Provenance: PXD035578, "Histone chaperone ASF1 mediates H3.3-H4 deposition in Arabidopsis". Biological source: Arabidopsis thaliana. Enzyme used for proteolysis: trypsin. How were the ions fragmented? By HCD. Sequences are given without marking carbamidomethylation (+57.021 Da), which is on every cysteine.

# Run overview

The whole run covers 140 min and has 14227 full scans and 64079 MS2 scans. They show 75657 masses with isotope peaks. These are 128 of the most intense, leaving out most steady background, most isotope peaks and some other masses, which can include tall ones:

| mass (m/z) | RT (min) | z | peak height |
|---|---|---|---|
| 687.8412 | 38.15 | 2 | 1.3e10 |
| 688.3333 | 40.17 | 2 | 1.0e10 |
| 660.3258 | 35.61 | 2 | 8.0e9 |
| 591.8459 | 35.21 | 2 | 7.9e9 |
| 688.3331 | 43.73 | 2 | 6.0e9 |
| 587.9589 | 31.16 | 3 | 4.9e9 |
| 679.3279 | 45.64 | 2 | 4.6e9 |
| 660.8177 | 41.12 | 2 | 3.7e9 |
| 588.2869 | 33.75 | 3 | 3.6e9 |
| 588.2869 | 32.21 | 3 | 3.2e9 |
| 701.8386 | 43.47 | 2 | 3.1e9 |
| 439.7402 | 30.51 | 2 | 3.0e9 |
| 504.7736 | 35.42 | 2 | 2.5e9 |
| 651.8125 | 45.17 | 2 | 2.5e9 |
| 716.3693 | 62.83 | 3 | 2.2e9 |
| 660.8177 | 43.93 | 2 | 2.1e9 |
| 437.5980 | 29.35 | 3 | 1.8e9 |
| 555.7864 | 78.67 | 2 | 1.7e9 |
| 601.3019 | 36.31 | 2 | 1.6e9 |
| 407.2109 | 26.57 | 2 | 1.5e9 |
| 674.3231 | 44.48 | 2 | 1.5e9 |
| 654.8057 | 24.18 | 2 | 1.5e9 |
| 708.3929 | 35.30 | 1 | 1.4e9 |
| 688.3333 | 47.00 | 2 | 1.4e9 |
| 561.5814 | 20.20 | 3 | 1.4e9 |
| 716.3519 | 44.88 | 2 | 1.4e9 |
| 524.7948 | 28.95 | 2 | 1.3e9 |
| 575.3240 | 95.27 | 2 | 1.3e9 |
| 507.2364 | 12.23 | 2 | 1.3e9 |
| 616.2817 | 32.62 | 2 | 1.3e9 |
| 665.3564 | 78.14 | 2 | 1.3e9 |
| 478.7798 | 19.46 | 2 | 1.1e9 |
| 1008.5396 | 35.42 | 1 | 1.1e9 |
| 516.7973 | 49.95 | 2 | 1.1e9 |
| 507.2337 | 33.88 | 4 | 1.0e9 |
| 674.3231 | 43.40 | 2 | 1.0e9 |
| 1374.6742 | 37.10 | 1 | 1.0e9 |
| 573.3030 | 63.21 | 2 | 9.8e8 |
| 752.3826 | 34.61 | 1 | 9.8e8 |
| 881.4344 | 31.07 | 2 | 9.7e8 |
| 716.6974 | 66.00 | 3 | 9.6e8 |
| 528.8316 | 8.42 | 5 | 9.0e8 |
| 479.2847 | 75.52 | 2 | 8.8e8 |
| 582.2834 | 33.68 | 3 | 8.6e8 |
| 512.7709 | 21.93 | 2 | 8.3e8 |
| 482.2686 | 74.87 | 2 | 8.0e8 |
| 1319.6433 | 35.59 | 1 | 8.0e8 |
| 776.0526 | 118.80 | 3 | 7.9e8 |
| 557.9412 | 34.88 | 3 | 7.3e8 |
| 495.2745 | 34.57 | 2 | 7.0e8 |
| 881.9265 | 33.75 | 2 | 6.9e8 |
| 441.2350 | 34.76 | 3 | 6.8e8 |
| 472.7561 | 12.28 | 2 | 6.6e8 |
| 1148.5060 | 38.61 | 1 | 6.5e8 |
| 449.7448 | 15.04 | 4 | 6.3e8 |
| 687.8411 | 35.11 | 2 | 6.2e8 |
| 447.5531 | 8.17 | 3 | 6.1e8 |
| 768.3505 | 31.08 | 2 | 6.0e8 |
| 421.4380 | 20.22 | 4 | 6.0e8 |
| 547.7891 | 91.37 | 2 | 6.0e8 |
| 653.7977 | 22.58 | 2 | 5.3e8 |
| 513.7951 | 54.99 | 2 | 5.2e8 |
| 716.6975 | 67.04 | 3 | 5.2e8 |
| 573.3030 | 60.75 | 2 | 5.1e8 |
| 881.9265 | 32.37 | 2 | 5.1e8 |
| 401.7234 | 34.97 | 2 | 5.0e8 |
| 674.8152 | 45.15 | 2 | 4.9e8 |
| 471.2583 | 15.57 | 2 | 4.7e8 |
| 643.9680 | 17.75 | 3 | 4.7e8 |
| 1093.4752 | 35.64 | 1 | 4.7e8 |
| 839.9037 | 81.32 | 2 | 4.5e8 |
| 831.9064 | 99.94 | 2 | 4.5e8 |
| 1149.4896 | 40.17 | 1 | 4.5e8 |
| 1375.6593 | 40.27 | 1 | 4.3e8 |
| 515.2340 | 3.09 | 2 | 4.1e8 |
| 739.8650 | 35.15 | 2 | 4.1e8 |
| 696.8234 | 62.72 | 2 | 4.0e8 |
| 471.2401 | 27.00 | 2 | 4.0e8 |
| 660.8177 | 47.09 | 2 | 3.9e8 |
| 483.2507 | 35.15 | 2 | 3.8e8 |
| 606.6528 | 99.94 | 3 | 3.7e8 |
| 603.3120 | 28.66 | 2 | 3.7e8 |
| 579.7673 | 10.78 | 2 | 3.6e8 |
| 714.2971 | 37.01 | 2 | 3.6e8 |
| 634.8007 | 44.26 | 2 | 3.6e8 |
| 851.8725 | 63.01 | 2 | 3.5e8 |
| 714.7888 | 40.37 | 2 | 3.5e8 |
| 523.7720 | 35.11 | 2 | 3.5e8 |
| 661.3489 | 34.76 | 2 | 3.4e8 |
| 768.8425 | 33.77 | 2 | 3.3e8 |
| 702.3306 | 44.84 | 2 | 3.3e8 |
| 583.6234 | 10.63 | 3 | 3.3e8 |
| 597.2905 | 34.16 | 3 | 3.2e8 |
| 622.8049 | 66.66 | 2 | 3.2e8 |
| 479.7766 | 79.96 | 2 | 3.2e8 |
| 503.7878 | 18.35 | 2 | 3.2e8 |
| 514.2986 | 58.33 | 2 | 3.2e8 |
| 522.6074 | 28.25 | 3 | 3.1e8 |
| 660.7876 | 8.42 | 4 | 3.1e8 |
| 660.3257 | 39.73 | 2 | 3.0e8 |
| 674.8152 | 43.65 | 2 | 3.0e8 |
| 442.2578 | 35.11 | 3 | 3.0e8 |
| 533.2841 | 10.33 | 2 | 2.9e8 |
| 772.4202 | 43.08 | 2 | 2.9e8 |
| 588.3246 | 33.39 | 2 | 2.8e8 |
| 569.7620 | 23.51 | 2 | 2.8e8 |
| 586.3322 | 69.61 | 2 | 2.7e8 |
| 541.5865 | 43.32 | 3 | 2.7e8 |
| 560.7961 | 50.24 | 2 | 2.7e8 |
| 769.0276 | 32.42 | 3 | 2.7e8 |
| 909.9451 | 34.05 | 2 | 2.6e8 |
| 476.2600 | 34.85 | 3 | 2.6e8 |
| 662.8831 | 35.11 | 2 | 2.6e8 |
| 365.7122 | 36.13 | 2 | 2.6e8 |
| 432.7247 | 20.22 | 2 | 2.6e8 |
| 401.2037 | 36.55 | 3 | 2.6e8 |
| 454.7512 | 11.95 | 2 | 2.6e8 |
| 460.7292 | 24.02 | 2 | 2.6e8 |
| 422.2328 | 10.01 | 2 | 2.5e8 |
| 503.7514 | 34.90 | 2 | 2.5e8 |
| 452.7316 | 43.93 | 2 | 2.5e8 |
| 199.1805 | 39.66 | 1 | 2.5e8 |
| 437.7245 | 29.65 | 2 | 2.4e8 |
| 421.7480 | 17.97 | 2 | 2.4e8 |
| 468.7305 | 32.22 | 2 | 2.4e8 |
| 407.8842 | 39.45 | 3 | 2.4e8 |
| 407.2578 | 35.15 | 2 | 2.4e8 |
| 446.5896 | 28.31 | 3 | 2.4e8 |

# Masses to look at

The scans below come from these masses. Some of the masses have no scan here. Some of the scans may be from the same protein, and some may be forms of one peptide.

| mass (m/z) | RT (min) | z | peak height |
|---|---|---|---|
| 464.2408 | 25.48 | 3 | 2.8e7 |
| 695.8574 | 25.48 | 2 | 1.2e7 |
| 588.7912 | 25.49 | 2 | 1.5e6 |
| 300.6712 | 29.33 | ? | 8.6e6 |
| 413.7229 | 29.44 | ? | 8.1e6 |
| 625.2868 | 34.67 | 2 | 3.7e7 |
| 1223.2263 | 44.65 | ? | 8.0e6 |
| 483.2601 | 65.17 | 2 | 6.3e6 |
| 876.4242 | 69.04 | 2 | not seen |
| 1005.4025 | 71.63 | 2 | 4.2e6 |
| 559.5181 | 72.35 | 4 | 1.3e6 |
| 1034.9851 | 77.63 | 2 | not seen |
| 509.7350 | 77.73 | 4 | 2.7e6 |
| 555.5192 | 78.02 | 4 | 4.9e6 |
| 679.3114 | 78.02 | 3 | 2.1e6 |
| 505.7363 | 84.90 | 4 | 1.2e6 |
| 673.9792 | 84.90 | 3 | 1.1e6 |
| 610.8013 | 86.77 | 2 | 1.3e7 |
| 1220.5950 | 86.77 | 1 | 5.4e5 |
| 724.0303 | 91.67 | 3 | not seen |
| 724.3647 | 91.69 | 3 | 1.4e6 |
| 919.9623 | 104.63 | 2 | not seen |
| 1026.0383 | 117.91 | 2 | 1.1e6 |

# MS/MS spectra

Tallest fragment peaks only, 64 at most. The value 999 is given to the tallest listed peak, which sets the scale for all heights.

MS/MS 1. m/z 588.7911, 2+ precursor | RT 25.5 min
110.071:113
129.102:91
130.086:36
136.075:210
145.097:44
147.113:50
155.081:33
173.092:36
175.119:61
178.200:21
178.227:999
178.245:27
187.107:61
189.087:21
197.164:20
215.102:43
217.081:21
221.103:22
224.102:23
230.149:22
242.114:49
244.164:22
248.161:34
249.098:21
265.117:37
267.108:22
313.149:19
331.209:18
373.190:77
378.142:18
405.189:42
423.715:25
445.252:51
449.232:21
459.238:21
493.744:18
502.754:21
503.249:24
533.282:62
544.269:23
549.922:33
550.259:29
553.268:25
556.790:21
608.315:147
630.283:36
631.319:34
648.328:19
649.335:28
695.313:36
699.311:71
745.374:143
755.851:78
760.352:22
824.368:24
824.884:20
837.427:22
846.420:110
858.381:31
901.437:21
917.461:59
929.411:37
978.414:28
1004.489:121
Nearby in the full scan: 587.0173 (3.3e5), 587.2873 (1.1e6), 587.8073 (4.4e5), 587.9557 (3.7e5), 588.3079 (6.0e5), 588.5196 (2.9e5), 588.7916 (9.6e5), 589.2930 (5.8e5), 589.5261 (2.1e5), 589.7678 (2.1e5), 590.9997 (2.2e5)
Assignments:
* 175.119 = y1+
* 331.209 = y3+
* 445.252 = y4+
* 608.315 = y5+
* 745.374 = y6+
* 373.190 = y6++
* 846.420 = y7+
* 423.715 = y7++
* 917.461 = y8+
* 459.238 = y8++
* 1004.489 = y9+
* 502.754 = y9++
* 553.268 = y10++
* 173.092 = b2+
* 493.744 = y9-H2O++
* 544.269 = y10-H2O++
* 155.081 = b2-H2O+
* 242.114 = b3-H2O+
* 313.149 = b4-H2O+
* 145.097 = a2+
* 110.071 = Imm-H
* 136.075 = Imm-Y
Likeliest peptide: ATSATHYNGVR
Certainty: 0.99

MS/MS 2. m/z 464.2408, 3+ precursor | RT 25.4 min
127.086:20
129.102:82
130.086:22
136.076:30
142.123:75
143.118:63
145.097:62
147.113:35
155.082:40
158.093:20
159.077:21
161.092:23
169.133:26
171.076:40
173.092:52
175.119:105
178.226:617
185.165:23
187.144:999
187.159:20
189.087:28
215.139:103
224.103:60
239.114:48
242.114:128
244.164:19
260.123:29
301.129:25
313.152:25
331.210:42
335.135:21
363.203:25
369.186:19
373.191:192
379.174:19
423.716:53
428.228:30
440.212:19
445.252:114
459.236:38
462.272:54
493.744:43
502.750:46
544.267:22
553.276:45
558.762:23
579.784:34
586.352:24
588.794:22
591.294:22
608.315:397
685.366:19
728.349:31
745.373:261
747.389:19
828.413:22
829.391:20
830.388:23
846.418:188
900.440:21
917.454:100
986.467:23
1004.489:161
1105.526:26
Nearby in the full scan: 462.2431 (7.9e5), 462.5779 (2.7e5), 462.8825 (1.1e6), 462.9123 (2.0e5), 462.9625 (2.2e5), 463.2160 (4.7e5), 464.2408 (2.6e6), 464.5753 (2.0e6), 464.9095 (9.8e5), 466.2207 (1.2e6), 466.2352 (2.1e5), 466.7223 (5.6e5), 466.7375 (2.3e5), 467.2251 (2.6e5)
Compared with scan 1, this peptide measures about 214.13 Da heavier. The two peak together, so the shorter may have broken off the longer in the ion source. The peaks in common include that scan's y6++, y7+, y7++, y8+, y8++, y9+, y9++ and y10++.
Assignments:
* 175.119 = y1+
* 331.210 = y3+
* 445.252 = y4+
* 608.315 = y5+
* 745.373 = y6+
* 373.191 = y6++
* 846.418 = y7+
* 423.716 = y7++
* 917.454 = y8+
* 459.236 = y8++
* 1004.489 = y9+
* 502.750 = y9++
* 1105.526 = y10+
* 553.276 = y10++
* 369.186 = y10+++
* 588.794 = y11++
* 215.139 = b2+
* 158.093 = y1-NH3+
* 428.228 = y4-NH3+
* 591.294 = y5-NH3+
* 728.349 = y6-NH3+
* 828.413 = y7-H2O+
* 829.391 = y7-NH3+
* 900.440 = y8-NH3+
* 986.467 = y9-H2O+
* 493.744 = y9-H2O++
* 544.267 = y10-H2O++
* 579.784 = y11-H2O++
* 187.144 = a2+
* 145.097 = internal AT-CO
* 155.082 = internal AT-H2O
* 159.077 = internal SA
* 161.092 = internal TS-CO
* 171.076 = internal TS-H2O
* 173.092 = internal AT
* 189.087 = internal TS
* 239.114 = internal TH
* 242.114 = internal ATS-H2O
* 260.123 = internal ATS
* 301.129 = internal HY
* 335.135 = internal YNG
* 136.076 = Imm-Y
Likeliest peptide: TIATSATHYNGVR
Certainty: 0.99

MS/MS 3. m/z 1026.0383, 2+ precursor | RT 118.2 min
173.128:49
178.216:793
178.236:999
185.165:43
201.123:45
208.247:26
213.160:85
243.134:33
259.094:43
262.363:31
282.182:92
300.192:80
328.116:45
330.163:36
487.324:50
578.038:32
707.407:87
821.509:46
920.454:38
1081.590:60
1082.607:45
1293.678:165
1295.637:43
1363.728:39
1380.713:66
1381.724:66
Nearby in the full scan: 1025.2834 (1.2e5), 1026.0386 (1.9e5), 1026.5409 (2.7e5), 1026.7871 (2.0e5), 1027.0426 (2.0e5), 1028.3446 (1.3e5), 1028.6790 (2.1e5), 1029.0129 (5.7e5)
Assignments:
* 487.324 = y4+
* 707.407 = y6+
* 1081.590 = y10+
* 1293.678 = y12+
* 1380.713 = y13+
* 213.160 = b2+
* 300.192 = b3+
* 282.182 = b3-H2O+
* 185.165 = a2+
* 330.163 = internal SIE
* 1381.724 = y13+ 13C
Likeliest peptide: LVSIEESPDGGFIGYLQVK
Certainty: 0.90

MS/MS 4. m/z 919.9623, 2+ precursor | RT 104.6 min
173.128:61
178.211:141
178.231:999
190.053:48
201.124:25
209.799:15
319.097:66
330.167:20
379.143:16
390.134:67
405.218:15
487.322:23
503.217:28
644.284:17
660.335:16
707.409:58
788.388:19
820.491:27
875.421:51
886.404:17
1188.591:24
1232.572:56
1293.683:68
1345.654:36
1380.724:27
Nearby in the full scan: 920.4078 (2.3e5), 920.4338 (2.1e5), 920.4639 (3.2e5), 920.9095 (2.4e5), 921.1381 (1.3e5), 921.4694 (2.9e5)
Against scan 3, this peptide measures about 212.15 Da lighter. Shared peaks include that scan's y4+, y6+, y12+ and y13+.
Assignments:
* 487.322 = y4+
* 707.409 = y6+
* 820.491 = y7+
* 1293.683 = y12+
* 1380.724 = y13+
* 201.124 = b2+
* 330.167 = b3+
* 173.128 = a2+
Likeliest peptide: SIEESPDGGFIGYLQVK
Certainty: 0.90

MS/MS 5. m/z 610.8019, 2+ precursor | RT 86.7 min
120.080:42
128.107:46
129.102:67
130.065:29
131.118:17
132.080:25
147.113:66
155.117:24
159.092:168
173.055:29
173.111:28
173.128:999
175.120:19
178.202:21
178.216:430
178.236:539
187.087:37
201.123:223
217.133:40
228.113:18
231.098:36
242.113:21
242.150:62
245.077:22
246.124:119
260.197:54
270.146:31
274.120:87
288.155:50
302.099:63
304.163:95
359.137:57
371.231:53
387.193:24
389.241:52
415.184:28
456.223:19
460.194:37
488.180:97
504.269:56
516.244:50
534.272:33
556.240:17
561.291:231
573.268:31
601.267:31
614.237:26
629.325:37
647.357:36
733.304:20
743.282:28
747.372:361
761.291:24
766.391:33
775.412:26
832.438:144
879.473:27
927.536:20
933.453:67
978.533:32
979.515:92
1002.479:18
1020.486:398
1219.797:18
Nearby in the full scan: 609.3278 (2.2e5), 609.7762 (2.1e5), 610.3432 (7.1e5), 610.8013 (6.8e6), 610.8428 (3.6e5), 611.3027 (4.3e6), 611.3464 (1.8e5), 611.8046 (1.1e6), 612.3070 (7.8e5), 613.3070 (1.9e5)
Assignments:
* 147.113 = y1+
* 260.197 = y2+
* 389.241 = y3+
* 504.269 = y4+
* 561.291 = y5+
* 747.372 = y6+
* 933.453 = y7+
* 1020.486 = y8+
* 201.123 = b2+
* 288.155 = b3+
* 129.102 = y1-H2O+
* 371.231 = y3-H2O+
* 1002.479 = y8-H2O+
* 270.146 = b3-H2O+
* 456.223 = b4-H2O+
* 173.128 = a2+
* 173.055 = internal GD
* 245.077 = internal DE
* 246.124 = internal SW-CO
* 274.120 = internal SW
* 302.099 = internal GDE
* 359.137 = internal WGD
* 415.184 = internal GDEI
* 488.180 = internal WGDE
* 159.092 = Imm-W
Likeliest peptide: TVSWWGDEIK
Certainty: 0.99

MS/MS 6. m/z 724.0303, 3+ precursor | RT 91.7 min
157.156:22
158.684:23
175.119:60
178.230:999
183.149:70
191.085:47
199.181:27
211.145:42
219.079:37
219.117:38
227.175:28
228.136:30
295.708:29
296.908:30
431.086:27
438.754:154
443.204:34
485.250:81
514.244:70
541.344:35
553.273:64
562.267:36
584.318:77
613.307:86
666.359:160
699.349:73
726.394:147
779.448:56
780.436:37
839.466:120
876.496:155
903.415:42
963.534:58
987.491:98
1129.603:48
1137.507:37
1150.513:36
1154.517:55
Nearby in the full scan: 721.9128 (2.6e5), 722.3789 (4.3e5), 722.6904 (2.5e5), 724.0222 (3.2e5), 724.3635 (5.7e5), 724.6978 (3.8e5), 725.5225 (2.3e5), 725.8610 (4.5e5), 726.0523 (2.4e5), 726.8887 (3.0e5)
Assignments:
* 175.119 = y1+
* 485.250 = y3+
* 584.318 = y4+
* 699.349 = y5+
* 443.204 = b4+
* 514.244 = b5+
* 613.307 = b6+
* 726.394 = b7+
* 839.466 = b8+
* 1154.517 = y10-CH4SO+
Likeliest peptide: AYAHAVLLLNSNGM(ox)DVFYR
Certainty: 0.99

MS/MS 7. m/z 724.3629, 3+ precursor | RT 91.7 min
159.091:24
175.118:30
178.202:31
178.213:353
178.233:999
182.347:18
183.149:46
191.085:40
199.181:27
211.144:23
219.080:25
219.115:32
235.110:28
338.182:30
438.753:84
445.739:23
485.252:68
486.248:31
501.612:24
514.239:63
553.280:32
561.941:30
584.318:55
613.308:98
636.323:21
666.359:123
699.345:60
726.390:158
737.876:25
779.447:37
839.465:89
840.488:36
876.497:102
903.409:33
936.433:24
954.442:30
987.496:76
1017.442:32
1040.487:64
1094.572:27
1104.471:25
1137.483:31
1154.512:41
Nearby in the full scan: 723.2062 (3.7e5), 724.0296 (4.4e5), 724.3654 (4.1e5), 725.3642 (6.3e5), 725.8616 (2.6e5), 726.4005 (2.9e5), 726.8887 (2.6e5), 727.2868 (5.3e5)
Assignments:
* 175.118 = y1+
* 338.182 = y2+
* 485.252 = y3+
* 584.318 = y4+
* 699.345 = y5+
* 903.409 = y7+
* 1017.442 = y8+
* 1104.471 = y9+
* 235.110 = b2+
* 514.239 = b5+
* 613.308 = b6+
* 726.390 = b7+
* 839.465 = b8+
* 1154.512 = y10-CH4SO+
* 486.248 = a5+
Likeliest peptide: AYAHAVLLLNSNGM(ox)DVFYR via the M+1 peak
Certainty: 0.98

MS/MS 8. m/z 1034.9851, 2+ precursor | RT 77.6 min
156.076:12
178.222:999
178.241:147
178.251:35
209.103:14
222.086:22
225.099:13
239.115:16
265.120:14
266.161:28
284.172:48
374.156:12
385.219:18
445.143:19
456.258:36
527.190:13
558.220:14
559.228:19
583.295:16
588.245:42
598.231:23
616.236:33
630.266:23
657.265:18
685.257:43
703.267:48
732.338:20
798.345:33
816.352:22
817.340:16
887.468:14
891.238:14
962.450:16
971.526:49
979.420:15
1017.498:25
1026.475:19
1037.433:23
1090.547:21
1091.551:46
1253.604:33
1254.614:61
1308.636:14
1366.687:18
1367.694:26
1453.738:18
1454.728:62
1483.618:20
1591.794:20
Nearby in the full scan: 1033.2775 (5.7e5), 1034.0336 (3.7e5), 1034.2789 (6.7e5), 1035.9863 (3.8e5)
Assignments:
* 284.172 = y2+
* 385.219 = y3+
* 456.258 = y4+
* 1090.547 = y10+
* 1253.604 = y11+
* 1366.687 = y12+
* 1453.738 = y13+
* 616.236 = b5+
* 703.267 = b6+
* 816.352 = b7+
* 979.420 = b8+
* 266.161 = y2-H2O+
* 598.231 = b5-H2O+
* 685.257 = b6-H2O+
* 798.345 = b7-H2O+
* 265.120 = a2+
* 1026.475 = p-NH3++
* 1367.694 = y12+ 13C
Likeliest peptide: EYDAHSIYGFSETIATHK
Certainty: 0.90

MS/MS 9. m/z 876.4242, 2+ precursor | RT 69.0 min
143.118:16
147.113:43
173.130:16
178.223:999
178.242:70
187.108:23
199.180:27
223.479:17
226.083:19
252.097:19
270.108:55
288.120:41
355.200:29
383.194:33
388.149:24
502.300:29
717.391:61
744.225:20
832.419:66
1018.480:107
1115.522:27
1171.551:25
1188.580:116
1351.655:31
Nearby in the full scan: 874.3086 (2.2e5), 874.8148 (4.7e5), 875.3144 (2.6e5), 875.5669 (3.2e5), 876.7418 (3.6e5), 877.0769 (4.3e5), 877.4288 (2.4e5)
Assignments:
* 147.113 = y1+
* 502.300 = y5+
* 717.391 = y7+
* 832.419 = y8+
* 1018.480 = y10+
* 1188.580 = y12+
* 1351.655 = y13+
* 288.120 = b3+
* 1171.551 = y12-NH3+
* 270.108 = b3-H2O+
* 383.194 = b4-H2O+
Likeliest peptide: EASLYGLGEN(deam)SQANGIK
Certainty: 0.95

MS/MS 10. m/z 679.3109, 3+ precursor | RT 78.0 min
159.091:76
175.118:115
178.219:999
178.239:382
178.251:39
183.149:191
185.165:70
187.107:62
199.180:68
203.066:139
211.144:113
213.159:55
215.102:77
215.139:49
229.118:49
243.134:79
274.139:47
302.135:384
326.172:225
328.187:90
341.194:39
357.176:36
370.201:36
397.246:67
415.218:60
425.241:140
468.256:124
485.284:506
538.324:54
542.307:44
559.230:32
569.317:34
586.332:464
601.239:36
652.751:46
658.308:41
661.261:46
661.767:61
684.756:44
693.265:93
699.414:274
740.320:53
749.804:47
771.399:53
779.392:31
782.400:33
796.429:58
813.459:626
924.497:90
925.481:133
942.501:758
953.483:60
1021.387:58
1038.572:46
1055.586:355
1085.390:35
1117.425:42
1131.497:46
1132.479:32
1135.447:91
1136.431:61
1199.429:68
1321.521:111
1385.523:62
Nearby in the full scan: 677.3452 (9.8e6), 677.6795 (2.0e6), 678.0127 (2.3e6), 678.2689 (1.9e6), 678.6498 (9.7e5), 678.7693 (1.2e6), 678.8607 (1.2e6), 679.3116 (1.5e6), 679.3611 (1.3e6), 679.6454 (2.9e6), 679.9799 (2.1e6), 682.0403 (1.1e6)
Assignments:
* 341.194 = y3+
* 302.135 = y5++
* 740.320 = y6+
* 1085.390 = y9+
* 1199.429 = y10+
* 1385.523 = y11+
* 693.265 = y11++
* 749.804 = y12++
* 211.144 = b2+
* 538.324 = b5+
* 1135.447 = y10-CH4SO+
* 1321.521 = y11-CH4SO+
* 661.261 = y11-CH4SO++
* 684.756 = y11-NH3++
* 183.149 = a2+
* 159.091 = Imm-W
* 661.767 = y11-CH4SO++ 13C
Likeliest peptide: IPLDVIWNDDDHM(ox)DGHK
Certainty: 0.90
Likely interfering peptide: SDVLENLTPNVR, charge 2, m/z 678.86; its peaks: y1+ 175.118, b2+ 203.066, b4+ 415.218, y4+ 485.284, y5+ 586.332, b6+ 658.308, y6+ 699.414, y7+ 813.459, y8+ 942.501, y9+ 1055.586

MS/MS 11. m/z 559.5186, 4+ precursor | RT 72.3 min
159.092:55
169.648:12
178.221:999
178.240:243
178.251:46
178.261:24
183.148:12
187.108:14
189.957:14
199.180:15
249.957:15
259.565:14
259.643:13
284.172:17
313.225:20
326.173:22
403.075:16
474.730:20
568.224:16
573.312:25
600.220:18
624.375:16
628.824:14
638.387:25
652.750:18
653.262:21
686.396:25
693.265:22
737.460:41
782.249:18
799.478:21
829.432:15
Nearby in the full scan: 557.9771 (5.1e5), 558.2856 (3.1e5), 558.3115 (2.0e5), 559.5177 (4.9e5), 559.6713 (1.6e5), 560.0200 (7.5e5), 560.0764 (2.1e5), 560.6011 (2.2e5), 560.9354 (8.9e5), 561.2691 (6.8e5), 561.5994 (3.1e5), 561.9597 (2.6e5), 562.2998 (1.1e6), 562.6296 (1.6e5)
Assignments:
* 284.172 = y2+
* 600.220 = y10++
* 693.265 = y11++
* 313.225 = b3+
* 638.387 = b6+
* 737.460 = b7+
* 568.224 = y10-CH4SO++
* 159.092 = Imm-W
Likeliest peptide: AKIPLDVIWNDDDHM(ox)DGHK
Certainty: 0.90

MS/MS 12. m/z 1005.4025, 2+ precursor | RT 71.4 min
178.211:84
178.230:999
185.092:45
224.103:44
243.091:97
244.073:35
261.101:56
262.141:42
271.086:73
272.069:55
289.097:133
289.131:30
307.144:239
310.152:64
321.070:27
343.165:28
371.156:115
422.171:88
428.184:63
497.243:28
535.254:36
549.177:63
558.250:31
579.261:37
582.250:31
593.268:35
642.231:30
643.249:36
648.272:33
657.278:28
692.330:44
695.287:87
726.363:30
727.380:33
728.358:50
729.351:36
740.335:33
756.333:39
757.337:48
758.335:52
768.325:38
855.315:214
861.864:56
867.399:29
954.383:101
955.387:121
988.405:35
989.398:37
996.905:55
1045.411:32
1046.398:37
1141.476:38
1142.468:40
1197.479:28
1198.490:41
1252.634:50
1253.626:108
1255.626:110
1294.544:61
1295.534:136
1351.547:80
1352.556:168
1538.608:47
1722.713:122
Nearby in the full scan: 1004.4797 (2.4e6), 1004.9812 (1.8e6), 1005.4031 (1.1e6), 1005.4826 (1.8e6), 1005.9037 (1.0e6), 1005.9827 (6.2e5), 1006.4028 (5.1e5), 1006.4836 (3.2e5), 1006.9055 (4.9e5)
Assignments:
* 307.144 = y2+
* 422.171 = y3+
* 535.254 = y4+
* 695.287 = y5+
* 855.315 = y6+
* 954.383 = y7+
* 1197.479 = y9+
* 1294.544 = y10+
* 1351.547 = y11+
* 289.097 = b2+
* 289.131 = y2-H2O+
* 271.086 = b2-H2O+
* 272.069 = b2-NH3+
* 261.101 = a2+
* 371.156 = internal PSGE
* 549.177 = internal CCLD
* 955.387 = y7+ 13C
* 1198.490 = y9+ 13C
Likeliest peptide: QCPSGEGPGWVCCLDCK
Certainty: 0.99
Likely interfering peptide: TAHEM(ox)GIPCVAVYSTIDK, charge 2, m/z 1004.48; its peaks: y2+ 262.141, b3+ 310.152, b6+ 643.249, y6+ 726.363, b7+ 756.333

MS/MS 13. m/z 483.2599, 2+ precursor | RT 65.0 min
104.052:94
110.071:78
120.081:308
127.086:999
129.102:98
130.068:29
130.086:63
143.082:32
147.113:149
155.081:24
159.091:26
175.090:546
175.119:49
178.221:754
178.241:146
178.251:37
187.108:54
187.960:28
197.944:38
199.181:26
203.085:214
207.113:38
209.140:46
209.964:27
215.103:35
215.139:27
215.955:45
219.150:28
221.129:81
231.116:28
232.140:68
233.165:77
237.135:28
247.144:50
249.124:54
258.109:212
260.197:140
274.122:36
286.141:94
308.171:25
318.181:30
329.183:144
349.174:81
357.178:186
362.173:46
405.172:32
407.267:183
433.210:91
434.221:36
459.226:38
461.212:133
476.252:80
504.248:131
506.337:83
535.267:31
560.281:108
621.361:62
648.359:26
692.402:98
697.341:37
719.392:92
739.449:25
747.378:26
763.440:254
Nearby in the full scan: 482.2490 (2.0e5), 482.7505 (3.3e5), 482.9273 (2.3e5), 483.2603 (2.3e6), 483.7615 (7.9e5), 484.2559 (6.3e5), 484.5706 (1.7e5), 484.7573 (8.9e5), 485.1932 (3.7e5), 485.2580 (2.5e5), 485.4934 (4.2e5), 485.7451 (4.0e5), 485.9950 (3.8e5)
Assignments:
* 147.113 = y1+
* 260.197 = y2+
* 407.267 = y3+
* 506.337 = y4+
* 621.361 = y5+
* 692.402 = y6+
* 763.440 = y7+
* 203.085 = b2+
* 274.122 = b3+
* 129.102 = y1-H2O+
* 130.086 = y1-NH3+
* 175.090 = a2+
* 258.109 = internal AAD
* 286.141 = internal ADV
* 357.178 = internal AADV
* 362.173 = internal DVF
* 433.210 = internal ADVF
* 104.052 = Imm-M
* 120.081 = Imm-F
Likeliest peptide: AMAADVFIK
Certainty: 0.99

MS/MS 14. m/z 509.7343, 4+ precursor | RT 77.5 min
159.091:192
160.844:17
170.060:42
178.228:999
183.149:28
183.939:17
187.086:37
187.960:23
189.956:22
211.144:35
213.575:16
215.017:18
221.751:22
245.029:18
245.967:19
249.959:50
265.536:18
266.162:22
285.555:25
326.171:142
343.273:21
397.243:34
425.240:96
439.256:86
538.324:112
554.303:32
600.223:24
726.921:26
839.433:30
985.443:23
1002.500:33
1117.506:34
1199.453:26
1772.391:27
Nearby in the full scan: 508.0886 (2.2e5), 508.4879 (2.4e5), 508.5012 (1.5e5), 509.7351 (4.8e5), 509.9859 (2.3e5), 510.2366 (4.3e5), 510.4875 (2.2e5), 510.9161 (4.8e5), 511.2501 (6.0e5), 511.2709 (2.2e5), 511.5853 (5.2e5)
Compared with scan 11, this peptide measures about 199.14 Da lighter. The peaks in common include scan 11's y10++. Shifted by that mass: scan 11's b6+ to 439.256 (b4+ here), b7+ to 538.324 (b5+ here).
Assignments:
* 600.223 = y10++
* 211.144 = b2+
* 439.256 = b4+
* 538.324 = b5+
* 266.162 = y2-H2O+
* 183.149 = a2+
* 326.171 = internal PLD
* 425.240 = internal PLDV
* 159.091 = Imm-W
Likeliest peptide: IPLDVIWNDDDHM(ox)DGHK
Certainty: 0.90

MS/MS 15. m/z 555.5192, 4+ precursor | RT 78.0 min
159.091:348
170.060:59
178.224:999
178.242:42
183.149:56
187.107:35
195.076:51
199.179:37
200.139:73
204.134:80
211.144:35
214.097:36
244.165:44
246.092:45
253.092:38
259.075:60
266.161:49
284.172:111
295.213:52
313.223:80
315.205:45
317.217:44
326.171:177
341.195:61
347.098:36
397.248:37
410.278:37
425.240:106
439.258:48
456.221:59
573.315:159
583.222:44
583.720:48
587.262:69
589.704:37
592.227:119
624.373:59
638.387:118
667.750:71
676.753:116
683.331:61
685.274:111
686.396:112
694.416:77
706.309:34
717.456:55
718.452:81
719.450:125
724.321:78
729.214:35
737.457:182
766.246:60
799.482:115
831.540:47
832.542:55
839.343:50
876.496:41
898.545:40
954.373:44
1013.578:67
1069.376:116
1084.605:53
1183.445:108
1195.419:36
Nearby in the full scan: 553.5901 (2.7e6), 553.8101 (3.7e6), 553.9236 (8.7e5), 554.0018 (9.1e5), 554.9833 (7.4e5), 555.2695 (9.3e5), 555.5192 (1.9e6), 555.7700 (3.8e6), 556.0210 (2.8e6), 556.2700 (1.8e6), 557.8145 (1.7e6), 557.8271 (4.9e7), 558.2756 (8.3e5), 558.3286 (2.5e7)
Compared with scan 11, this peptide measures about 16.00 Da lighter. The peaks in common include that scan's b3+, b6+, b7+ and y2+. Moved by the same mass, divided by the ion's charge: that scan's y10++ to 592.227, y11++ to 685.274.
Assignments:
* 284.172 = y2+
* 341.195 = y3+
* 456.221 = y4+
* 587.262 = y5+
* 724.321 = y6+
* 839.343 = y7+
* 954.373 = y8+
* 1183.445 = y10+
* 592.227 = y10++
* 685.274 = y11++
* 200.139 = b2+
* 313.223 = b3+
* 410.278 = b4+
* 638.387 = b6+
* 737.457 = b7+
* 266.161 = y2-H2O+
* 706.309 = y6-H2O+
* 583.222 = y10-H2O++
* 583.720 = y10-NH3++
* 676.753 = y11-NH3++
* 295.213 = b3-H2O+
* 719.450 = b7-H2O+
* 326.171 = internal PLD
* 425.240 = internal PLDV
* 439.258 = internal IPLD
* 159.091 = Imm-W
Likeliest peptide: AKIPLDVIWNDDDHMDGHK
Certainty: 0.99

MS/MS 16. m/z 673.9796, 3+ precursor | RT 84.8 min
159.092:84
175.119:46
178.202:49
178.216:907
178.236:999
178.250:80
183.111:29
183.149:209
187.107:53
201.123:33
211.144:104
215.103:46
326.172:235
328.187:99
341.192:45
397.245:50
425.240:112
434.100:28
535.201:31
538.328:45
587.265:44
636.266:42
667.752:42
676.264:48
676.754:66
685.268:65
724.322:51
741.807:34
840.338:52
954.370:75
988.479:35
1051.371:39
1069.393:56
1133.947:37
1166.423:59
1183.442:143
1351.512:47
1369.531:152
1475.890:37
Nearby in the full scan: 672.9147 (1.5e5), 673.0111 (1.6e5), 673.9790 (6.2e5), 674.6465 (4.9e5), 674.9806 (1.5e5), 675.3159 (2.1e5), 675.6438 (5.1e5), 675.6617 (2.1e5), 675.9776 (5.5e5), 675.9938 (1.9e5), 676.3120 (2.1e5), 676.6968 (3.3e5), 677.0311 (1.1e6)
Relative to scan 10, the neutral mass is about 15.99 Da lighter. The peaks in common include scan 10's b2+, b5+ and y3+. Shifted by that mass, divided by the ion's charge: that scan's y6+ to 724.322, y9+ to 1069.393, y10+ to 1183.442, y11+ to 1369.531, y11++ to 685.268.
Assignments:
* 341.192 = y3+
* 587.265 = y5+
* 724.322 = y6+
* 954.370 = y8+
* 1069.393 = y9+
* 535.201 = y9++
* 1183.442 = y10+
* 1369.531 = y11+
* 685.268 = y11++
* 741.807 = y12++
* 211.144 = b2+
* 538.328 = b5+
* 1051.371 = y9-H2O+
* 1166.423 = y10-NH3+
* 1351.512 = y11-H2O+
* 676.264 = y11-H2O++
* 676.754 = y11-NH3++
* 840.338 = y14-NH3++
* 183.149 = a2+
* 326.172 = internal PLD
* 328.187 = internal LDV
* 425.240 = internal PLDV
* 159.092 = Imm-W
Likeliest peptide: IPLDVIWNDDDHMDGHK
Certainty: 0.98

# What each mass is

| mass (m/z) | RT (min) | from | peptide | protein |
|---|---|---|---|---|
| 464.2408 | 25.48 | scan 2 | TIATSATHYNGVR | XYL1 |
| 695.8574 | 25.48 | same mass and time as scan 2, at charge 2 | TIATSATHYNGVR | XYL1 |
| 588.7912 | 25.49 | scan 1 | ATSATHYNGVR | XYL1 |
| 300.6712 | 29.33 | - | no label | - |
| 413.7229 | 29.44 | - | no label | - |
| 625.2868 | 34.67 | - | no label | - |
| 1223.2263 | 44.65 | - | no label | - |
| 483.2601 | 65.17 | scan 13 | AMAADVFIK | XYL1 |
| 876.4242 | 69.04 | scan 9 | EASLYGLGEN(deam)SQANGIK | XYL1 |
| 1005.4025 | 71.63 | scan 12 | QCPSGEGPGWVCCLDCK | XYL1 |
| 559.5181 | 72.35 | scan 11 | AKIPLDVIWNDDDHM(ox)DGHK | XYL1 |
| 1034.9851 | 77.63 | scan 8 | EYDAHSIYGFSETIATHK | XYL1 |
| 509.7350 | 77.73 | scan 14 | IPLDVIWNDDDHM(ox)DGHK | XYL1 |
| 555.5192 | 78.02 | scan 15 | AKIPLDVIWNDDDHMDGHK | XYL1 |
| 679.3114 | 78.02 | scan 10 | IPLDVIWNDDDHM(ox)DGHK | XYL1 |
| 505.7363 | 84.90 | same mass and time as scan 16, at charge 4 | IPLDVIWNDDDHMDGHK | XYL1 |
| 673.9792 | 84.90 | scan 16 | IPLDVIWNDDDHMDGHK | XYL1 |
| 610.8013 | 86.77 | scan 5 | TVSWWGDEIK | XYL1 |
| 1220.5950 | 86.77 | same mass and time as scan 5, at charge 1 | TVSWWGDEIK | XYL1 |
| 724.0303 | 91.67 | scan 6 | AYAHAVLLLNSNGM(ox)DVFYR | XYL1 |
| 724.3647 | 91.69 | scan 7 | AYAHAVLLLNSNGM(ox)DVFYR via the M+1 peak | XYL1 |
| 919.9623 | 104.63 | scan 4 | SIEESPDGGFIGYLQVK | XYL1 |
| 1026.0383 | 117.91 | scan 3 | LVSIEESPDGGFIGYLQVK | XYL1 |

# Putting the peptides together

- Scans 1, 2, 3, 4, 5, 6, 7, 8, 9, 10, 11, 12, 13, 14, 15 and 16: 12 peptides of Alpha-xylosidase 1 (XYL1, Q9S7Y7). These scans cover residues 37-55, 174-190, 230-248, 318-336, 384-392, 417-426, 459-475 and 502-532 of its 915 residues.